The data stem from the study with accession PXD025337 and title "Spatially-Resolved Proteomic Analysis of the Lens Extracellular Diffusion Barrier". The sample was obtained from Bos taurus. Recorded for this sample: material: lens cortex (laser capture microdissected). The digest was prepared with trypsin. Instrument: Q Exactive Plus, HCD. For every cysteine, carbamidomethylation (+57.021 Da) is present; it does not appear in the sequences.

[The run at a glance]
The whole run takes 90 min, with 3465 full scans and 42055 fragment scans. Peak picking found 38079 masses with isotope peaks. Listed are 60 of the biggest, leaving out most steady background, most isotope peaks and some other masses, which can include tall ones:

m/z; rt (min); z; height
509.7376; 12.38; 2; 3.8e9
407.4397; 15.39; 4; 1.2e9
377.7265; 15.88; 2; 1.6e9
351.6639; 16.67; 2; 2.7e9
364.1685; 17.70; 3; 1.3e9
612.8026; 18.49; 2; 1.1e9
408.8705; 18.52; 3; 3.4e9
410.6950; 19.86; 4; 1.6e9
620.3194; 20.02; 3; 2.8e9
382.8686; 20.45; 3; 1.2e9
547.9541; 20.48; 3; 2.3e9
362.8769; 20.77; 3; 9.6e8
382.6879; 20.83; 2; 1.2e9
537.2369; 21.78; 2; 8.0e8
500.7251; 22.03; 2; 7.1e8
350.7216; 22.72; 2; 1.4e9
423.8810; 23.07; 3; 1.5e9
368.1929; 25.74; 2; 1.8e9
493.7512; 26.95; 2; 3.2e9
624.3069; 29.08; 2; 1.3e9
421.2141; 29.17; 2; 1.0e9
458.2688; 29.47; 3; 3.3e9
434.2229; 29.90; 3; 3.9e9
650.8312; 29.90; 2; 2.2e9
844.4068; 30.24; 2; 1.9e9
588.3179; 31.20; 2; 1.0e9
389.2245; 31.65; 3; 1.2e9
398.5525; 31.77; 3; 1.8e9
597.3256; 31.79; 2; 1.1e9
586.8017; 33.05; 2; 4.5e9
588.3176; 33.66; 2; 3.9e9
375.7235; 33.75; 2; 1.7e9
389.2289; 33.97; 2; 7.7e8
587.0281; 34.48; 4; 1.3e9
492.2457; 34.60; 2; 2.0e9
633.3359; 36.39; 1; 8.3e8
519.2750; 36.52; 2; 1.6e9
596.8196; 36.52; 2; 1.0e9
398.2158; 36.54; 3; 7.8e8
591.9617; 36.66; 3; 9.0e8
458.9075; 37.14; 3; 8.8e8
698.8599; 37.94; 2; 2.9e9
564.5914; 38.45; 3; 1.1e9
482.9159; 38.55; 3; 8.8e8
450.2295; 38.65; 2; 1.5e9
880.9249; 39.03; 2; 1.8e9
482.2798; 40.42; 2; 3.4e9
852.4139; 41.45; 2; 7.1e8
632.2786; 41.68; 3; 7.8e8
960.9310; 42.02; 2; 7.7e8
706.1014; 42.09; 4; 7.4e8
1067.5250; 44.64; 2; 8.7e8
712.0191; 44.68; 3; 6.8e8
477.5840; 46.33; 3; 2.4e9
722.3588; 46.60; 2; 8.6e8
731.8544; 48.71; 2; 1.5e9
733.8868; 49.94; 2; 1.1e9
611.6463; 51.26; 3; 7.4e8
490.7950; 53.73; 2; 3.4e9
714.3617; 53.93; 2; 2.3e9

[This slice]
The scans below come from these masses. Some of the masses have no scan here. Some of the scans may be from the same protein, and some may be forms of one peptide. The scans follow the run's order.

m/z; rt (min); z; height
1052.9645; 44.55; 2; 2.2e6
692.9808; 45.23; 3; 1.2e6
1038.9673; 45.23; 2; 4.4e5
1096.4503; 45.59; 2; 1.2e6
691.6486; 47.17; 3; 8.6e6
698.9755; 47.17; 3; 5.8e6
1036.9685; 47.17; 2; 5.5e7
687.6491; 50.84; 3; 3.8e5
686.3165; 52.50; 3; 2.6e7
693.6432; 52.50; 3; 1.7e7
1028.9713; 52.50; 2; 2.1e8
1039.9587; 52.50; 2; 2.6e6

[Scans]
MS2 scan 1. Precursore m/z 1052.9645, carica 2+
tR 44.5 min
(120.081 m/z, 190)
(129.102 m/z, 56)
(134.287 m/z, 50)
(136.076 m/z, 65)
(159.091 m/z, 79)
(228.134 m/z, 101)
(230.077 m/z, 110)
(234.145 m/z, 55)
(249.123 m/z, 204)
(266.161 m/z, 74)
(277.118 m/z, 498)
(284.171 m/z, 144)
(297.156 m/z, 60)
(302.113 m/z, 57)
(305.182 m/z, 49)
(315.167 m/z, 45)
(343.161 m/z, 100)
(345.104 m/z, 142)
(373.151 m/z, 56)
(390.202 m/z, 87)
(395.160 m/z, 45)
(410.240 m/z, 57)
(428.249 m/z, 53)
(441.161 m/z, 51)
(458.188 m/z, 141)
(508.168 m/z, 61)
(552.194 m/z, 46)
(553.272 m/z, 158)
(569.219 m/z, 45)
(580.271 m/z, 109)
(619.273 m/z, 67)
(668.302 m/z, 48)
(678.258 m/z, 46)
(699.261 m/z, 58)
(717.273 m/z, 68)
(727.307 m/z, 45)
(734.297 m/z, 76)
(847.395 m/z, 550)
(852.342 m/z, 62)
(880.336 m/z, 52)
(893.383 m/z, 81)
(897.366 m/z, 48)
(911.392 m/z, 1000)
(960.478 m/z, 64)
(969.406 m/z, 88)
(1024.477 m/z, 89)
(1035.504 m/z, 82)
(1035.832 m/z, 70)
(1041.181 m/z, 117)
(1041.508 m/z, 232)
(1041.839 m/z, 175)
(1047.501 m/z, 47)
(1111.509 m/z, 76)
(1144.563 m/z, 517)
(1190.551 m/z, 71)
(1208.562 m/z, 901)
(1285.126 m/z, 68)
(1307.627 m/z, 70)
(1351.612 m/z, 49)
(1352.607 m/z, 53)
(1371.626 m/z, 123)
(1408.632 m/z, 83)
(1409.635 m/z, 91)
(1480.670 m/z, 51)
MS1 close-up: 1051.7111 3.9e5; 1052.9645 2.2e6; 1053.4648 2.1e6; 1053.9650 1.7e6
Matched peaks: 234.145 [y2], 305.182 [y3], 580.271 [y5], 727.307 [y6], 911.392 [y8], 1024.477 [y9], 1111.509 [y10], 1208.562 [y11], 1371.626 [y12], 277.118 [b2], 390.202 [b3], 619.273 [b5], 734.297 [b6], 897.366 [b7], 129.102 [y1-H2O], 847.395 [y8-CH4SO], 893.383 [y8-H2O], 960.478 [y9-CH4SO], 1144.563 [y11-CH4SO], 1190.551 [y11-H2O], 1307.627 [y12-CH4SO], 717.273 [b6-NH3], 880.336 [b7-NH3], 249.123 [a2], 228.134 [internal LN], 230.077 [internal ND], 343.161 [internal LND], 345.104 [internal NDD], 458.188 [internal LNDD], 508.168 [internal NDDY], 678.258 [internal PSM[+15.9949]GW[+31.9898]A], 120.081 [immonium F], 136.076 [immonium Y], 159.091 [immonium W]
Suggested sequence: FELNDDYPSLPSM[+15.9949]GW[+31.9898]ASK (prob. 0.85)
Source protein: Beta-crystallin A2 (CRYBA2, P26444)

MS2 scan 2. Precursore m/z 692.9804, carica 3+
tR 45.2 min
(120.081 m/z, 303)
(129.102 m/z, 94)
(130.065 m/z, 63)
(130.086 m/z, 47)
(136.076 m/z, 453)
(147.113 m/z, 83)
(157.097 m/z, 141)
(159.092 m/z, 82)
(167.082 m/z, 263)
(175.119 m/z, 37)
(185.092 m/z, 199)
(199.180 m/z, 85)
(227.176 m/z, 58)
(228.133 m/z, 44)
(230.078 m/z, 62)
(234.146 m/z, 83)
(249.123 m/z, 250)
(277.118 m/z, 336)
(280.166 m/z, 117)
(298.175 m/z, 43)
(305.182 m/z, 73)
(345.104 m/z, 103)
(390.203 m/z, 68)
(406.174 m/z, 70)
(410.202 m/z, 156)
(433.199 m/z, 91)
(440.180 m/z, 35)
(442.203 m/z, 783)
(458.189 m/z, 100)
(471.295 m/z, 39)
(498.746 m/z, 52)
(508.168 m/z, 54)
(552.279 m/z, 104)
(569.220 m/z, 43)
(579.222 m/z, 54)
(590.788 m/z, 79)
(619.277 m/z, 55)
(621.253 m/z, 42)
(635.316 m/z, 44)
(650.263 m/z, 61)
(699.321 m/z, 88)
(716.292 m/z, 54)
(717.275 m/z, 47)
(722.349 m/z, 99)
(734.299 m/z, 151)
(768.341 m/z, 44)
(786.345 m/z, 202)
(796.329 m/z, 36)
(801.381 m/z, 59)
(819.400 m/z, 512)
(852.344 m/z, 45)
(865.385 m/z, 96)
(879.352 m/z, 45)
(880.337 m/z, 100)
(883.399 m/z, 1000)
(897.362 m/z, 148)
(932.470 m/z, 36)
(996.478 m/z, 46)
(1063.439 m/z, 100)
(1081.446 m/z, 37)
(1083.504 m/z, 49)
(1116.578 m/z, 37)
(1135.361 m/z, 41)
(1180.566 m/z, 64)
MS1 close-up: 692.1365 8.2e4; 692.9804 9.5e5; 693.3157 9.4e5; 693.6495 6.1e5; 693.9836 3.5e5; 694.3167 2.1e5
Against scan 1, this peptide measures about 28.00 Da lighter. Recurring here: that scan's b2, b3, b5, b6, b7, y2 and y3. Moved by the same mass: that scan's y5 to 552.279, y8 to 883.399, y9 to 996.478, y11 to 1180.566.
Matched peaks: 147.113 [y1], 234.146 [y2], 305.182 [y3], 552.279 [y5], 786.345 [y7], 883.399 [y8], 442.203 [y8++], 996.478 [y9], 498.746 [y9++], 1180.566 [y11], 590.788 [y11++], 277.118 [b2], 390.203 [b3], 619.277 [b5], 734.299 [b6], 897.362 [b7], 1081.446 [b9], 129.102 [y1-H2O], 130.086 [y1-NH3], 635.316 [y6-CH4SO], 722.349 [y7-CH4SO], 768.341 [y7-H2O], 819.400 [y8-CH4SO], 865.385 [y8-H2O], 410.202 [y8-CH4SO++], 433.199 [y8-H2O++], 716.292 [b6-H2O], 717.275 [b6-NH3], 879.352 [b7-H2O], 880.337 [b7-NH3], 1063.439 [b9-H2O], 249.123 [a2], 157.097 [internal PS-CO], 167.082 [internal PS-H2O], 185.092 [internal PS], 228.133 [internal LN], 230.078 [internal ND], 280.166 [internal PSL-H2O], 298.175 [internal PSL], 345.104 [internal NDD], 406.174 [internal GW[+3.9949]AS], 458.189 [internal LNDD], 508.168 [internal NDDY], 579.222 [internal PSM[+15.9949]GW[+3.9949]], 650.263 [internal PSM[+15.9949]GW[+3.9949]A], 120.081 [immonium F], 136.076 [immonium Y], 159.092 [immonium W]
Suggested sequence: FELNDDYPSLPSM[+15.9949]GW[+3.9949]ASK (prob. 0.90)
Source protein: Beta-crystallin A2 (CRYBA2, P26444)

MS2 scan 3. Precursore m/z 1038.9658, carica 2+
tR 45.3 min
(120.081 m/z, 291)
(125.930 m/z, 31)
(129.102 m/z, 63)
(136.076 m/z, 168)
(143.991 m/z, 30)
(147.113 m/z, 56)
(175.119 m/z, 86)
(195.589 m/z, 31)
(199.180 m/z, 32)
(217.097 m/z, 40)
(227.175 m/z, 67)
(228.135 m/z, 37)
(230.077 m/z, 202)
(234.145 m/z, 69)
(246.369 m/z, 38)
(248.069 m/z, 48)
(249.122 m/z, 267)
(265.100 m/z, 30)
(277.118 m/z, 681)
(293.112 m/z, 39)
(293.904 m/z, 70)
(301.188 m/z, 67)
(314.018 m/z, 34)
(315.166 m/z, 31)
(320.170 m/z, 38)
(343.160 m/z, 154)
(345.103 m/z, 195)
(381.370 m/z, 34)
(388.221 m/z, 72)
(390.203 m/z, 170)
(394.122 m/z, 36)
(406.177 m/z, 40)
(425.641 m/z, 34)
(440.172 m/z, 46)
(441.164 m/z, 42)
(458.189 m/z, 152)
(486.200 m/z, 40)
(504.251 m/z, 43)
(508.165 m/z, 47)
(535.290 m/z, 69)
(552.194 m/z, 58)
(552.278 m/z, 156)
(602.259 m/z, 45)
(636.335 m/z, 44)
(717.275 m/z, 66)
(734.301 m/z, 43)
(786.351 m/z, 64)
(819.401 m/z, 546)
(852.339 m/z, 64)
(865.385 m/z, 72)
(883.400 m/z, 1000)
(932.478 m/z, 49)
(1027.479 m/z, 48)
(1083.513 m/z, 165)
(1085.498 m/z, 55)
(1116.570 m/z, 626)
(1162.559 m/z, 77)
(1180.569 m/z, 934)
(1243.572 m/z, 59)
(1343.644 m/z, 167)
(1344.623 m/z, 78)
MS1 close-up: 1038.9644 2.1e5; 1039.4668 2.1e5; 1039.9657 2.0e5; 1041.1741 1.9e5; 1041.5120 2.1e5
Same neutral mass as scan 2, in a different charge state and at about the same time. Recurring here: scan 2's b3, b6, y1, y2, y5, y7, y8 and y11.
Matched peaks: 147.113 [y1], 234.145 [y2], 552.278 [y5], 786.351 [y7], 883.400 [y8], 1083.513 [y10], 1180.569 [y11], 1343.644 [y12], 277.118 [b2], 390.203 [b3], 504.251 [b4], 734.301 [b6], 129.102 [y1-H2O], 819.401 [y8-CH4SO], 865.385 [y8-H2O], 1116.570 [y11-CH4SO], 1162.559 [y11-H2O], 717.275 [b6-NH3], 249.122 [a2], 228.135 [internal LN], 230.077 [internal ND], 343.160 [internal LND], 345.103 [internal NDD], 394.122 [internal DDY], 458.189 [internal LNDD], 120.081 [immonium F], 136.076 [immonium Y]
Suggested sequence: FELNDDYPSLPSM[+15.9949]GW[+3.9949]ASK (prob. 0.85)
Source protein: Beta-crystallin A2 (CRYBA2, P26444)

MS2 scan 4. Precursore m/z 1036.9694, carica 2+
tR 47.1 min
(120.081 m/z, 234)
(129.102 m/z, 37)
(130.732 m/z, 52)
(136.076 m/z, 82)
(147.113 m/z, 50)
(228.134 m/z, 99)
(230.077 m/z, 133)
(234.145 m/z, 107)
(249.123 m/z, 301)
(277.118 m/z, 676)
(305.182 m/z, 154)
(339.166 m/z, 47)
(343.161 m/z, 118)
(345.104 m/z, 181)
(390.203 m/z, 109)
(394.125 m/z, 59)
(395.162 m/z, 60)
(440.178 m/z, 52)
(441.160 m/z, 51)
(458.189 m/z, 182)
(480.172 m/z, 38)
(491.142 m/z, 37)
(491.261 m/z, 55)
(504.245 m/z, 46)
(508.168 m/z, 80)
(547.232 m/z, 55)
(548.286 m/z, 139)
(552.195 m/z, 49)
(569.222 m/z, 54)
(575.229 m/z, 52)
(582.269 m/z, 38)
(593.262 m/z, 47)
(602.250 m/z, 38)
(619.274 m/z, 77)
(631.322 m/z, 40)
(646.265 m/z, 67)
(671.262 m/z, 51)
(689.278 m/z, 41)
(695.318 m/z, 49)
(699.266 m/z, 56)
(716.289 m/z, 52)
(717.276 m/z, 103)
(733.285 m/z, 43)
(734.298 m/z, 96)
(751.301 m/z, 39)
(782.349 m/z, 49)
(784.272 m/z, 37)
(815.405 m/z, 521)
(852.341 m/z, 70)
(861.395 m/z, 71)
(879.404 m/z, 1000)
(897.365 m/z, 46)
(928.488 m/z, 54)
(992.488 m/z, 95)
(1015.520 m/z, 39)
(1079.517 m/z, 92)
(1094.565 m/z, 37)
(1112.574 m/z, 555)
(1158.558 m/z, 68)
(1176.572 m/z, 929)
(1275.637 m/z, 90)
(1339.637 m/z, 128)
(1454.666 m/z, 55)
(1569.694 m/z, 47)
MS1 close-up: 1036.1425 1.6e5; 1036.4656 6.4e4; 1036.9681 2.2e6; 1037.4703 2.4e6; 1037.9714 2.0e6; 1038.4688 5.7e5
Relative to scan 3, this peptide measures about 3.99 Da lighter. The peaks in common include that scan's b2, b3, b4, b6, y1 and y2. Moved by the same mass: scan 3's y5 to 548.286, y7 to 782.349, y8 to 879.404, y10 to 1079.517, y11 to 1176.572.
Matched peaks: 147.113 [y1], 234.145 [y2], 305.182 [y3], 491.261 [y4], 548.286 [y5], 695.318 [y6], 782.349 [y7], 879.404 [y8], 992.488 [y9], 1079.517 [y10], 1176.572 [y11], 1339.637 [y12], 1454.666 [y13], 1569.694 [y14], 277.118 [b2], 390.203 [b3], 504.245 [b4], 619.274 [b5], 734.298 [b6], 897.365 [b7], 129.102 [y1-H2O], 631.322 [y6-CH4SO], 815.405 [y8-CH4SO], 861.395 [y8-H2O], 928.488 [y9-CH4SO], 1015.520 [y10-CH4SO], 1112.574 [y11-CH4SO], 1158.558 [y11-H2O], 1275.637 [y12-CH4SO], 602.250 [b5-NH3], 716.289 [b6-H2O], 717.276 [b6-NH3], 249.123 [a2], 228.134 [internal LN], 230.077 [internal ND], 343.161 [internal LND], 345.104 [internal NDD], 394.125 [internal DDY], 458.189 [internal LNDD], 508.168 [internal NDDY], 575.229 [internal PSM[+15.9949]GW], 646.265 [internal PSM[+15.9949]GWA], 120.081 [immonium F], 136.076 [immonium Y]
Suggested sequence: FELNDDYPSLPSM[+15.9949]GWASK (prob. 0.99)
Source protein: Beta-crystallin A2 (CRYBA2, P26444)

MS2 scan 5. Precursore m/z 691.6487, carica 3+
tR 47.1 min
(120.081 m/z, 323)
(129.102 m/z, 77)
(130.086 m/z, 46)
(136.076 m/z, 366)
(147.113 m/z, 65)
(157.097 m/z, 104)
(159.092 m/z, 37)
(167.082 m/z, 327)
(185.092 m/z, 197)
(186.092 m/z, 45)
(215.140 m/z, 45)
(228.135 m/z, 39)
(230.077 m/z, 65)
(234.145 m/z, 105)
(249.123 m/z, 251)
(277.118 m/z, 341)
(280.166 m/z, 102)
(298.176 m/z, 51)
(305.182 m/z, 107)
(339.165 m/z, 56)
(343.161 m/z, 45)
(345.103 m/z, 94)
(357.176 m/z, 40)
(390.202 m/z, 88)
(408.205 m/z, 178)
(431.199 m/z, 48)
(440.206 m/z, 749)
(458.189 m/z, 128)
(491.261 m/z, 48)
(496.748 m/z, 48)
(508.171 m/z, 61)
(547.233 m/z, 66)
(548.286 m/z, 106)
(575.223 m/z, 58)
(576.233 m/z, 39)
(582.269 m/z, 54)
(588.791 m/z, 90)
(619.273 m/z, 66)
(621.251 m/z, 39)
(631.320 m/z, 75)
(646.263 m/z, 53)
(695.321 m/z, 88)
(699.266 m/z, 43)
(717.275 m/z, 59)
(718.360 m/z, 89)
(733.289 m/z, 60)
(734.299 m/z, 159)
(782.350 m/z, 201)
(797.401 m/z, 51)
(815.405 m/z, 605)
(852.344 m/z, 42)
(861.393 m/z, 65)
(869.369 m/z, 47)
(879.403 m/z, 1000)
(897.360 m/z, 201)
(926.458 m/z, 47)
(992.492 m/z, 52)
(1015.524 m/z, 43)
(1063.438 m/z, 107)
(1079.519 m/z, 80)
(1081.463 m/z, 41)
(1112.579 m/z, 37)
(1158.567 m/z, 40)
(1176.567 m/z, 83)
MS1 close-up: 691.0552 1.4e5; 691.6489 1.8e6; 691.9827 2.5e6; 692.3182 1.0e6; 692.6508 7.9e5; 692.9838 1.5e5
Same neutral mass as scan 4, at another charge and at about the same time. Shared peaks include scan 4's y4, y5, y6, y7, y8, y9, y10 and y11.
Matched peaks: 147.113 [y1], 234.145 [y2], 305.182 [y3], 491.261 [y4], 548.286 [y5], 695.321 [y6], 782.350 [y7], 879.403 [y8], 440.206 [y8++], 992.492 [y9], 496.748 [y9++], 1079.519 [y10], 1176.567 [y11], 588.791 [y11++], 277.118 [b2], 390.202 [b3], 619.273 [b5], 734.299 [b6], 897.360 [b7], 129.102 [y1-H2O], 130.086 [y1-NH3], 631.320 [y6-CH4SO], 815.405 [y8-CH4SO], 861.393 [y8-H2O], 408.205 [y8-CH4SO++], 431.199 [y8-H2O++], 1015.524 [y10-CH4SO], 1112.579 [y11-CH4SO], 1158.567 [y11-H2O], 717.275 [b6-NH3], 1063.438 [b9-H2O], 249.123 [a2], 869.369 [a7], 157.097 [internal PS-CO], 167.082 [internal PS-H2O], 185.092 [internal PS], 228.135 [internal LN], 230.077 [internal ND], 280.166 [internal PSL-H2O], 298.176 [internal PSL], 339.165 [internal ELN-H2O], 343.161 [internal LND], 345.103 [internal NDD], 357.176 [internal ELN], 458.189 [internal LNDD], 508.171 [internal NDDY], 646.263 [internal PSM[+15.9949]GWA], 120.081 [immonium F], 136.076 [immonium Y], 159.092 [immonium W]
Suggested sequence: FELNDDYPSLPSM[+15.9949]GWASK (prob. 0.99)
Source protein: Beta-crystallin A2 (CRYBA2, P26444)

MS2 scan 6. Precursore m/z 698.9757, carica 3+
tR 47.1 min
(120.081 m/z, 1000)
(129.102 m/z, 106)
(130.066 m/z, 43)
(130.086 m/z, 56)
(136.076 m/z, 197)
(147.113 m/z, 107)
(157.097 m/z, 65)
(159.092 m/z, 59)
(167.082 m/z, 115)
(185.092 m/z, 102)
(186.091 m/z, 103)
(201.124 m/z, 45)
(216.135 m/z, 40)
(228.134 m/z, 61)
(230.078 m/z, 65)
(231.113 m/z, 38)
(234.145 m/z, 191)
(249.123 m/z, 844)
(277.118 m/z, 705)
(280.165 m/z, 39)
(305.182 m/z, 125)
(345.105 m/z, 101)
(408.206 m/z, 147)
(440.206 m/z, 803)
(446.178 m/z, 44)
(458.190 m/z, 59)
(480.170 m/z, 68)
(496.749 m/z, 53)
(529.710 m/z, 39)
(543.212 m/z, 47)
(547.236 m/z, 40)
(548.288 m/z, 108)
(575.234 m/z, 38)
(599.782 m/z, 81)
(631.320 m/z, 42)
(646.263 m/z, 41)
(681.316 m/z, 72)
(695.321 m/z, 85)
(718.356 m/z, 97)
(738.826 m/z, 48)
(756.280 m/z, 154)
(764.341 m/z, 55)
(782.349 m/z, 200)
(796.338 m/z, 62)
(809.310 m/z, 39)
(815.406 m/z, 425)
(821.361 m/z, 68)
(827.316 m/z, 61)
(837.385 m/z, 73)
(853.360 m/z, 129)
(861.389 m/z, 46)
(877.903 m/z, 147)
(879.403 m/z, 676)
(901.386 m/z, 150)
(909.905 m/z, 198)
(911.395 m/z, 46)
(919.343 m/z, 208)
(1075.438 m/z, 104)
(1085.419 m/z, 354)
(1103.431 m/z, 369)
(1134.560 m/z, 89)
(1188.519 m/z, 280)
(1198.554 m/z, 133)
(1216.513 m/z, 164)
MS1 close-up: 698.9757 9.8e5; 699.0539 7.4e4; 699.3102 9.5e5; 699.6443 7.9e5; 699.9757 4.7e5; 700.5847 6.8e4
Against scan 5, this peptide measures about 21.98 Da heavier. Shared peaks include scan 5's y2, y3, y5, y6, y7, y8, y8++ and y9++. Moved by the same mass: that scan's b6 to 756.280, b7 to 919.343.
Matched peaks: 147.113 [y1], 234.145 [y2], 305.182 [y3], 548.288 [y5], 695.321 [y6], 782.349 [y7], 879.403 [y8], 440.206 [y8++], 496.749 [y9++], 738.826 [y13++], 796.338 [y14++], 853.360 [y15++], 909.905 [y16++], 277.118 [b2], 756.280 [b6], 919.343 [b7], 1103.431 [b9], 1216.513 [b10], 129.102 [y1-H2O], 130.086 [y1-NH3], 216.135 [y2-H2O], 631.320 [y6-CH4SO], 718.356 [y7-CH4SO], 764.341 [y7-H2O], 815.406 [y8-CH4SO], 861.389 [y8-H2O], 408.206 [y8-CH4SO++], 821.361 [y15-CH4SO++], 877.903 [y16-CH4SO++], 901.386 [y16-NH3++], 1085.419 [b9-H2O], 249.123 [a2], 1075.438 [a9], 1188.519 [a10], 157.097 [internal PS-CO], 167.082 [internal PS-H2O], 185.092 [internal PS], 201.124 [internal SL], 228.134 [internal LN], 230.078 [internal ND], 480.170 [internal LNDD[+21.9819]], 646.263 [internal PSM[+15.9949]GWA], 120.081 [immonium F], 136.076 [immonium Y], 159.092 [immonium W]
Suggested sequence: FELNDDYPSLPSM[+15.9949]GWASK, carrying a sodium ion in place of a proton (+21.982 Da) at an undetermined site (prob. 0.90)
Source protein: Beta-crystallin A2 (CRYBA2, P26444)

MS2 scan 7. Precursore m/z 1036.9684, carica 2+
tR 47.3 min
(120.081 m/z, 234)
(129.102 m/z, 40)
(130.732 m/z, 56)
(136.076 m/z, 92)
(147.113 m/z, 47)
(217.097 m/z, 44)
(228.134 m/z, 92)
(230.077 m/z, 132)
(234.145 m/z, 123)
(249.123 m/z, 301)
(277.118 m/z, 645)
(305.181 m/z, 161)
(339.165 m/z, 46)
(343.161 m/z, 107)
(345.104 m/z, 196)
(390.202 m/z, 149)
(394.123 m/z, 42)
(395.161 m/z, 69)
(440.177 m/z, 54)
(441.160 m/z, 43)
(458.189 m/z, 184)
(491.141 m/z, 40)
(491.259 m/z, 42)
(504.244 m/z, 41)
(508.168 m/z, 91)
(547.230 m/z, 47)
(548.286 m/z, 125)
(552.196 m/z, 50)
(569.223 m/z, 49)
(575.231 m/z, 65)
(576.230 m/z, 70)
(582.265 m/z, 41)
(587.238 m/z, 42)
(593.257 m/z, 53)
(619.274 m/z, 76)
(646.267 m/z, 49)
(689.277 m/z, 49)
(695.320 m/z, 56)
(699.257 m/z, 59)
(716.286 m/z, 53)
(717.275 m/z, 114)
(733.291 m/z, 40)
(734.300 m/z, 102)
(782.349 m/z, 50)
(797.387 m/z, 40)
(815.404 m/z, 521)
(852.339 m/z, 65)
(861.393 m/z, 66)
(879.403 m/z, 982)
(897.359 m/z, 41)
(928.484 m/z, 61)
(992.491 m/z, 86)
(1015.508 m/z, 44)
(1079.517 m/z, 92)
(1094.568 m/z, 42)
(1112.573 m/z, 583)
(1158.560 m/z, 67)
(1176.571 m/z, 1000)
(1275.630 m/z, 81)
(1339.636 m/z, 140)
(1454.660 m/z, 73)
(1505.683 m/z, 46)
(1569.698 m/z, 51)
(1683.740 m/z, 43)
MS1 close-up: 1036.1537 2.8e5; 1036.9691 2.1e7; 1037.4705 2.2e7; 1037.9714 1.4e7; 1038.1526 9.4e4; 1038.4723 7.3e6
The same precursor as scan 4 and at about the same time. Recurring here: that scan's y7, y8, y9, y10, y11, y12, y13 and y14.
Matched peaks: 147.113 [y1], 234.145 [y2], 305.181 [y3], 491.259 [y4], 548.286 [y5], 695.320 [y6], 782.349 [y7], 879.403 [y8], 992.491 [y9], 1079.517 [y10], 1176.571 [y11], 1339.636 [y12], 1454.660 [y13], 1569.698 [y14], 1683.740 [y15], 277.118 [b2], 390.202 [b3], 504.244 [b4], 619.274 [b5], 734.300 [b6], 897.359 [b7], 129.102 [y1-H2O], 815.404 [y8-CH4SO], 861.393 [y8-H2O], 928.484 [y9-CH4SO], 1112.573 [y11-CH4SO], 1158.560 [y11-H2O], 1275.630 [y12-CH4SO], 1505.683 [y14-CH4SO], 716.286 [b6-H2O], 717.275 [b6-NH3], 249.123 [a2], 228.134 [internal LN], 230.077 [internal ND], 343.161 [internal LND], 345.104 [internal NDD], 394.123 [internal DDY], 458.189 [internal LNDD], 508.168 [internal NDDY], 575.231 [internal PSM[+15.9949]GW], 646.267 [internal PSM[+15.9949]GWA], 120.081 [immonium F], 136.076 [immonium Y]
Suggested sequence: FELNDDYPSLPSM[+15.9949]GWASK (prob. 0.99)
Source protein: Beta-crystallin A2 (CRYBA2, P26444)

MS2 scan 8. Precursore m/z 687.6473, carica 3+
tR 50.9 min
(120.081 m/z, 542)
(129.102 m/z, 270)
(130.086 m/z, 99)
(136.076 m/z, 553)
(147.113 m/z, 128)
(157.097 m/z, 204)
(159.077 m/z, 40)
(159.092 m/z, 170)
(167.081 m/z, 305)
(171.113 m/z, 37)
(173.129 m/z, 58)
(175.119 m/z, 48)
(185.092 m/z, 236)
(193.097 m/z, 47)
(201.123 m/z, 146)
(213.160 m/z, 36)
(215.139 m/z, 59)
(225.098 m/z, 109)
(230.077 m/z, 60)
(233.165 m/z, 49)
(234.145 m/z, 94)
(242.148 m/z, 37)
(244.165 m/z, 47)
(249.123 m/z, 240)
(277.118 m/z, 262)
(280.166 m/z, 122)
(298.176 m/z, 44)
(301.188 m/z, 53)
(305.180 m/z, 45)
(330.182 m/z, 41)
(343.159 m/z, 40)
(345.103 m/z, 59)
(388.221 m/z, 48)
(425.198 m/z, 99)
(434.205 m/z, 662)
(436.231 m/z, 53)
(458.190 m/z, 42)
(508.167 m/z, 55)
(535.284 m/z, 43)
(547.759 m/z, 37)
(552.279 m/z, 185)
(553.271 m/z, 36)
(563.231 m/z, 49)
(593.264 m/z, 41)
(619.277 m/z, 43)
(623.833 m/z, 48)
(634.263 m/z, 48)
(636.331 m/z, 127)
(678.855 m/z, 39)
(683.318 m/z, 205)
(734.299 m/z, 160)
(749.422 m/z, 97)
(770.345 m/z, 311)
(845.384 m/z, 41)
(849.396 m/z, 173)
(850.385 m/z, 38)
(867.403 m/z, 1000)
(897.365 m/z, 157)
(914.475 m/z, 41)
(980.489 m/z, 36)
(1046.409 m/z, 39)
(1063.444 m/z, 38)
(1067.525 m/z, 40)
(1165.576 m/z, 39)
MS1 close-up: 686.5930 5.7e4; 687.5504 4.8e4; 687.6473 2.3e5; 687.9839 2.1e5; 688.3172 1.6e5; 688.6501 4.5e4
Relative to scan 3, this peptide measures about 16.00 Da lighter. Shared peaks include scan 3's b2, b6, y1, y2 and y5. Shifted by that mass: that scan's y7 to 770.345, y8 to 867.403, y10 to 1067.525.
Matched peaks: 147.113 [y1], 234.145 [y2], 305.180 [y3], 552.279 [y5], 683.318 [y6], 770.345 [y7], 867.403 [y8], 434.205 [y8++], 980.489 [y9], 1067.525 [y10], 277.118 [b2], 619.277 [b5], 734.299 [b6], 897.365 [b7], 129.102 [y1-H2O], 130.086 [y1-NH3], 849.396 [y8-H2O], 850.385 [y8-NH3], 425.198 [y8-H2O++], 1063.444 [b9-H2O], 249.123 [a2], 157.097 [internal PS-CO], 159.077 [internal AS], 167.081 [internal PS-H2O], 173.129 [internal SL-CO], 185.092 [internal PS], 201.123 [internal SL], 230.077 [internal ND], 280.166 [internal PSL-H2O], 298.176 [internal PSL], 343.159 [internal LND], 345.103 [internal NDD], 458.190 [internal LNDD], 508.167 [internal NDDY], 563.231 [internal PSMGW[+3.9949]], 634.263 [internal PSMGW[+3.9949]A], 120.081 [immonium F], 136.076 [immonium Y], 159.092 [immonium W]
Suggested sequence: FELNDDYPSLPSMGW[+3.9949]ASK (prob. 0.90)
Source protein: Beta-crystallin A2 (CRYBA2, P26444)

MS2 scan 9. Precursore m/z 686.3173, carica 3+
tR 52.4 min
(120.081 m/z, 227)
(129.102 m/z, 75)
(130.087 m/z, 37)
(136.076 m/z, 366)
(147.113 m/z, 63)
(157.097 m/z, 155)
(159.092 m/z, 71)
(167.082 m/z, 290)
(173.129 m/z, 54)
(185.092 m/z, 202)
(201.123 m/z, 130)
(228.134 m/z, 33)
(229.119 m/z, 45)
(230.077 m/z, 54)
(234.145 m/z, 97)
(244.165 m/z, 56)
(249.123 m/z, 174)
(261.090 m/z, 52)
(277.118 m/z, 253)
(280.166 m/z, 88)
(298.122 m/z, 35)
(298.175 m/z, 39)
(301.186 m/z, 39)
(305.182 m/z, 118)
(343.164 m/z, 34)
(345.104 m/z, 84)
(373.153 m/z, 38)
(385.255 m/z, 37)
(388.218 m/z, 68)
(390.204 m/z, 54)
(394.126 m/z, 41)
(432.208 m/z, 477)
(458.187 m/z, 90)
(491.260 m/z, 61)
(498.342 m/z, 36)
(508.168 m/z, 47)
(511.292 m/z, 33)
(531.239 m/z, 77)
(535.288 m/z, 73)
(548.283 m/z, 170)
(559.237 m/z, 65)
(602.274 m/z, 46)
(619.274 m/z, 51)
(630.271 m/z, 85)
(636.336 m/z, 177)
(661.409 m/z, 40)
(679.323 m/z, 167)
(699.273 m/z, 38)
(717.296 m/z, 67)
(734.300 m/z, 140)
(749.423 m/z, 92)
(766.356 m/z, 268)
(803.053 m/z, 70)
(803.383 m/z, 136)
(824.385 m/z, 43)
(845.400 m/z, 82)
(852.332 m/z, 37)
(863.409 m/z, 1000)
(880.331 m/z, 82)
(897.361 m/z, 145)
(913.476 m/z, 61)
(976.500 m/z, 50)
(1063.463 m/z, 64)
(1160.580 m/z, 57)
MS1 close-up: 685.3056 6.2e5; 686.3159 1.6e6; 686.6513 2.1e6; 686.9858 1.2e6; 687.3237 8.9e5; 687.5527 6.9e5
Compared with scan 8, this peptide measures about 3.99 Da lighter. Recurring here: scan 8's b2, b5, b6, b7, y1, y2 and y3. Shifted by that mass, divided by the ion's charge: scan 8's y5 to 548.283, y6 to 679.323, y7 to 766.356, y8 to 863.409, y8++ to 432.208.
Matched peaks: 147.113 [y1], 234.145 [y2], 305.182 [y3], 491.260 [y4], 548.283 [y5], 679.323 [y6], 766.356 [y7], 863.409 [y8], 432.208 [y8++], 976.500 [y9], 1160.580 [y11], 277.118 [b2], 390.204 [b3], 619.274 [b5], 734.300 [b6], 897.361 [b7], 129.102 [y1-H2O], 130.087 [y1-NH3], 845.400 [y8-H2O], 880.331 [b7-NH3], 249.123 [a2], 157.097 [internal PS-CO], 167.082 [internal PS-H2O], 173.129 [internal SL-CO], 185.092 [internal PS], 201.123 [internal SL], 228.134 [internal LN], 230.077 [internal ND], 280.166 [internal PSL-H2O], 298.175 [internal PSL], 343.164 [internal LND], 345.104 [internal NDD], 373.153 [internal PSMG], 394.126 [internal DDY], 458.187 [internal LNDD], 508.168 [internal NDDY], 559.237 [internal PSMGW], 630.271 [internal PSMGWA], 120.081 [immonium F], 136.076 [immonium Y], 159.092 [immonium W]
Suggested sequence: FELNDDYPSLPSMGWASK (prob. 0.99)
Source protein: Beta-crystallin A2 (CRYBA2, P26444)

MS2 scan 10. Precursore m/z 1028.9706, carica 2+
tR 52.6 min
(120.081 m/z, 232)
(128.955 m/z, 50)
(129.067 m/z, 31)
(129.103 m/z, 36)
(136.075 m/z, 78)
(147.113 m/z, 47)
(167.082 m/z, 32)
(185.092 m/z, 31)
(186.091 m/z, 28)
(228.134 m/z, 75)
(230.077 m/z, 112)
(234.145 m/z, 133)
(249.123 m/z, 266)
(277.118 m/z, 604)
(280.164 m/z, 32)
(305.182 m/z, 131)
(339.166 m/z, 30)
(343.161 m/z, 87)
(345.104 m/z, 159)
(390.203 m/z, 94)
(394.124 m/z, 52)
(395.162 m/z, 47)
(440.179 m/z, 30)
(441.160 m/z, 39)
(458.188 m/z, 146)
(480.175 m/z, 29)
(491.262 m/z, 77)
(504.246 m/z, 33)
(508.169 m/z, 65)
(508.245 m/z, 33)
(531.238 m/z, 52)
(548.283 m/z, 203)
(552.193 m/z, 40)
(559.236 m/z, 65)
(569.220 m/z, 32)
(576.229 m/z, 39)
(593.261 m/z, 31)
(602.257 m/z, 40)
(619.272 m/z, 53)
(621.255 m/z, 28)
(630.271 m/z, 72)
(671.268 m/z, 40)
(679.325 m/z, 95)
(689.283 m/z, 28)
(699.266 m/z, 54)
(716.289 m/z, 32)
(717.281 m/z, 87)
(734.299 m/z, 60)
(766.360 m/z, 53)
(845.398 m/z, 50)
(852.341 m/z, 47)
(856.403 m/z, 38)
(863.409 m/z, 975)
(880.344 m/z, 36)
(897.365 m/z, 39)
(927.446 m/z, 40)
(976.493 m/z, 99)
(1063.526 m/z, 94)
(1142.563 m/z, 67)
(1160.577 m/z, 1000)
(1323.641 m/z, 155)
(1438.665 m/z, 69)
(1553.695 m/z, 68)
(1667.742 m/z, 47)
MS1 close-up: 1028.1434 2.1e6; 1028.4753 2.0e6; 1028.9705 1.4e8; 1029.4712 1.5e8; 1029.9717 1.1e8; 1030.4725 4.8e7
Same neutral mass as scan 9, at another charge and at about the same time. Shared peaks include scan 9's y3, y4, y5, y6, y7, y8, y9 and y11.
Matched peaks: 147.113 [y1], 234.145 [y2], 305.182 [y3], 491.262 [y4], 548.283 [y5], 679.325 [y6], 766.360 [y7], 863.409 [y8], 976.493 [y9], 1063.526 [y10], 1160.577 [y11], 1323.641 [y12], 1438.665 [y13], 1553.695 [y14], 1667.742 [y15], 277.118 [b2], 390.203 [b3], 504.246 [b4], 619.272 [b5], 734.299 [b6], 897.365 [b7], 129.103 [y1-H2O], 845.398 [y8-H2O], 1142.563 [y11-H2O], 716.289 [b6-H2O], 880.344 [b7-NH3], 249.123 [a2], 167.082 [internal PS-H2O], 185.092 [internal PS], 228.134 [internal LN], 230.077 [internal ND], 343.161 [internal LND], 345.104 [internal NDD], 394.124 [internal DDY], 458.188 [internal LNDD], 508.169 [internal NDDY], 559.236 [internal PSMGW], 630.271 [internal PSMGWA], 120.081 [immonium F], 136.075 [immonium Y]
Suggested sequence: FELNDDYPSLPSMGWASK (prob. 0.99)
Source protein: Beta-crystallin A2 (CRYBA2, P26444)

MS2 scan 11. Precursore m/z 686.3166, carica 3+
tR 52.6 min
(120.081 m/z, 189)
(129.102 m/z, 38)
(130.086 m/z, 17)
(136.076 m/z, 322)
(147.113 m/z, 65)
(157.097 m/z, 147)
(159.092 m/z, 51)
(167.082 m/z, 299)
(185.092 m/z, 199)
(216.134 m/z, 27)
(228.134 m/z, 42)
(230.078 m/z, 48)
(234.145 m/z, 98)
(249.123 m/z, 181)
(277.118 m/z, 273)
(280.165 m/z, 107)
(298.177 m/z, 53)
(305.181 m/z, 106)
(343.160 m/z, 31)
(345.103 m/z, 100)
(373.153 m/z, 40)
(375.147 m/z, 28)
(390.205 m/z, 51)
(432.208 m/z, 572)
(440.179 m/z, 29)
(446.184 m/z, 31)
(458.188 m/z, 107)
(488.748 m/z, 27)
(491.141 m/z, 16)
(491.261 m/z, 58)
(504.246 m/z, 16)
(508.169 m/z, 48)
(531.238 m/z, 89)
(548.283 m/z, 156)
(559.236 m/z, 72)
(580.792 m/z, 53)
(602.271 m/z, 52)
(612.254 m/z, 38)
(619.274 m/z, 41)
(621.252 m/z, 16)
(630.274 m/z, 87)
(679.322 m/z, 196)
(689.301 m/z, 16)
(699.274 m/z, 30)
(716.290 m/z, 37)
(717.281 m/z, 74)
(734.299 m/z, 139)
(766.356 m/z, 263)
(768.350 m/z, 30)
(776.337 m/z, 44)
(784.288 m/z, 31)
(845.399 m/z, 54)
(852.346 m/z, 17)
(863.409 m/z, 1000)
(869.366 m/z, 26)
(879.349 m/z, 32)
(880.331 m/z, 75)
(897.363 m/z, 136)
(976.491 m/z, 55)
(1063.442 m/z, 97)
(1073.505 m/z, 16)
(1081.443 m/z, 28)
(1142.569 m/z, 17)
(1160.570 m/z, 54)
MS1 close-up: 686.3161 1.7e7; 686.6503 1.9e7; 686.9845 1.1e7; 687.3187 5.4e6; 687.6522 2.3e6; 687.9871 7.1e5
Same neutral mass as scan 10, at another charge and at about the same time. The peaks in common include scan 10's y3, y4, y5, y6, y7, y8, y9 and y11.
Matched peaks: 147.113 [y1], 234.145 [y2], 305.181 [y3], 491.261 [y4], 548.283 [y5], 679.322 [y6], 766.356 [y7], 863.409 [y8], 432.208 [y8++], 976.491 [y9], 488.748 [y9++], 1160.570 [y11], 580.792 [y11++], 277.118 [b2], 390.205 [b3], 504.246 [b4], 619.274 [b5], 734.299 [b6], 897.363 [b7], 1081.443 [b9], 129.102 [y1-H2O], 130.086 [y1-NH3], 216.134 [y2-H2O], 845.399 [y8-H2O], 1142.569 [y11-H2O], 768.350 [y14-H2O++], 716.290 [b6-H2O], 879.349 [b7-H2O], 880.331 [b7-NH3], 1063.442 [b9-H2O], 249.123 [a2], 869.366 [a7], 157.097 [internal PS-CO], 167.082 [internal PS-H2O], 185.092 [internal PS], 228.134 [internal LN], 230.078 [internal ND], 280.165 [internal PSL-H2O], 298.177 [internal PSL], 343.160 [internal LND], 345.103 [internal NDD], 373.153 [internal PSMG], 375.147 [internal MGW], 446.184 [internal MGWA], 458.188 [internal LNDD], 508.169 [internal NDDY], 559.236 [internal PSMGW], 630.274 [internal PSMGWA], 120.081 [immonium F], 136.076 [immonium Y], 159.092 [immonium W]
Suggested sequence: FELNDDYPSLPSMGWASK (prob. 0.99)
Source protein: Beta-crystallin A2 (CRYBA2, P26444)

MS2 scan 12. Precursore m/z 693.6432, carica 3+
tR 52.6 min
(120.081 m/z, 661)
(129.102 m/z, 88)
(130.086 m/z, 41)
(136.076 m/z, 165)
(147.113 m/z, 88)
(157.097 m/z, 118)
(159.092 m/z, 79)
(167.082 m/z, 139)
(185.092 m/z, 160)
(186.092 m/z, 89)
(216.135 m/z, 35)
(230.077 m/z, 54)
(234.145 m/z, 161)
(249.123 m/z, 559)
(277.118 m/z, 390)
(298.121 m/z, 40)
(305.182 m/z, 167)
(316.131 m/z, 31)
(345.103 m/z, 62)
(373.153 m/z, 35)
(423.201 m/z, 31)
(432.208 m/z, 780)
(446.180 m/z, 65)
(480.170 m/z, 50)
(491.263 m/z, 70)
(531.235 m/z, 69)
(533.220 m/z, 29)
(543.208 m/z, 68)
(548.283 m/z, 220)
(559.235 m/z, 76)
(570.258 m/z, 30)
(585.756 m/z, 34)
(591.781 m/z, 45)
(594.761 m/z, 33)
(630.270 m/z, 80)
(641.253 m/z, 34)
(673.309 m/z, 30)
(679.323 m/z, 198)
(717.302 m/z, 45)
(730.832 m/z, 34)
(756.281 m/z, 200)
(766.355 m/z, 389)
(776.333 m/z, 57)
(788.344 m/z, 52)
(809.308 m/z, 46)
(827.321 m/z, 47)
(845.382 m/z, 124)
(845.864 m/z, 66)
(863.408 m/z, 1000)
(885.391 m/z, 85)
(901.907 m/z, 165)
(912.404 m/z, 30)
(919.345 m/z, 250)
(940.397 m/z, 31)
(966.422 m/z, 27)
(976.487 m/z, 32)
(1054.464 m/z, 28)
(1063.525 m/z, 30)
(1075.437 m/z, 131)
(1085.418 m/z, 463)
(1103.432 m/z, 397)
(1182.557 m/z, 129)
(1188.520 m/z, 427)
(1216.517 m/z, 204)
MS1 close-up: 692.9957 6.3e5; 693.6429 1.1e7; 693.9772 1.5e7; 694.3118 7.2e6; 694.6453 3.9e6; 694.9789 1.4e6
Against scan 6, the neutral mass is about 16.00 Da lighter. The peaks in common include scan 6's b6, b7, b9, b10, y1, y2, y3 and y5. Moved by the same mass, divided by the ion's charge: scan 6's y6 to 679.323, y7 to 766.355, y8 to 863.408, y8++ to 432.208, y13++ to 730.832.
Matched peaks: 147.113 [y1], 234.145 [y2], 305.182 [y3], 491.263 [y4], 548.283 [y5], 679.323 [y6], 766.355 [y7], 863.408 [y8], 432.208 [y8++], 976.487 [y9], 1063.525 [y10], 730.832 [y13++], 788.344 [y14++], 901.907 [y16++], 966.422 [y17++], 277.118 [b2], 756.281 [b6], 919.345 [b7], 1103.432 [b9], 1216.517 [b10], 129.102 [y1-H2O], 130.086 [y1-NH3], 216.135 [y2-H2O], 423.201 [y8-H2O++], 1085.418 [b9-H2O], 249.123 [a2], 1075.437 [a9], 1188.520 [a10], 157.097 [internal PS-CO], 167.082 [internal PS-H2O], 185.092 [internal PS], 230.077 [internal ND], 298.121 [internal PSM-H2O], 316.131 [internal PSM], 373.153 [internal PSMG], 480.170 [internal LNDD[+21.9819]], 559.235 [internal PSMGW], 630.270 [internal PSMGWA], 120.081 [immonium F], 136.076 [immonium Y], 159.092 [immonium W]
Suggested sequence: FELNDDYPSLPSMGWASK with a sodium ion in place of a proton (+21.982 Da) (unlocalised) (prob. 0.90)
Source protein: Beta-crystallin A2 (CRYBA2, P26444)

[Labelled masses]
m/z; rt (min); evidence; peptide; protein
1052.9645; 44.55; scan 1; FELNDDYPSLPSM[+15.9949]GW[+31.9898]ASK; CRYBA2
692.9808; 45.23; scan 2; FELNDDYPSLPSM[+15.9949]GW[+3.9949]ASK; CRYBA2
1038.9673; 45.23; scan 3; FELNDDYPSLPSM[+15.9949]GW[+3.9949]ASK; CRYBA2
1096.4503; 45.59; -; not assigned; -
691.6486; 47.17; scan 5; FELNDDYPSLPSM[+15.9949]GWASK; CRYBA2
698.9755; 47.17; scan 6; FELNDDYPSLPSM[+15.9949]GWASK with a sodium ion in place of a proton (+21.982 Da); the site is not settled; CRYBA2
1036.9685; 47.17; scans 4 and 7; FELNDDYPSLPSM[+15.9949]GWASK; CRYBA2
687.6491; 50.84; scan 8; FELNDDYPSLPSMGW[+3.9949]ASK; CRYBA2
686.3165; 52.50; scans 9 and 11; FELNDDYPSLPSMGWASK; CRYBA2
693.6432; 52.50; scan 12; FELNDDYPSLPSMGWASK plus a sodium ion in place of a proton (+21.982 Da), site not determined; CRYBA2
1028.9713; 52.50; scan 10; FELNDDYPSLPSMGWASK; CRYBA2
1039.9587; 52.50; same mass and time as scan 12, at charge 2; FELNDDYPSLPSMGWASK + a sodium ion in place of a proton (+21.982 Da) (site open); CRYBA2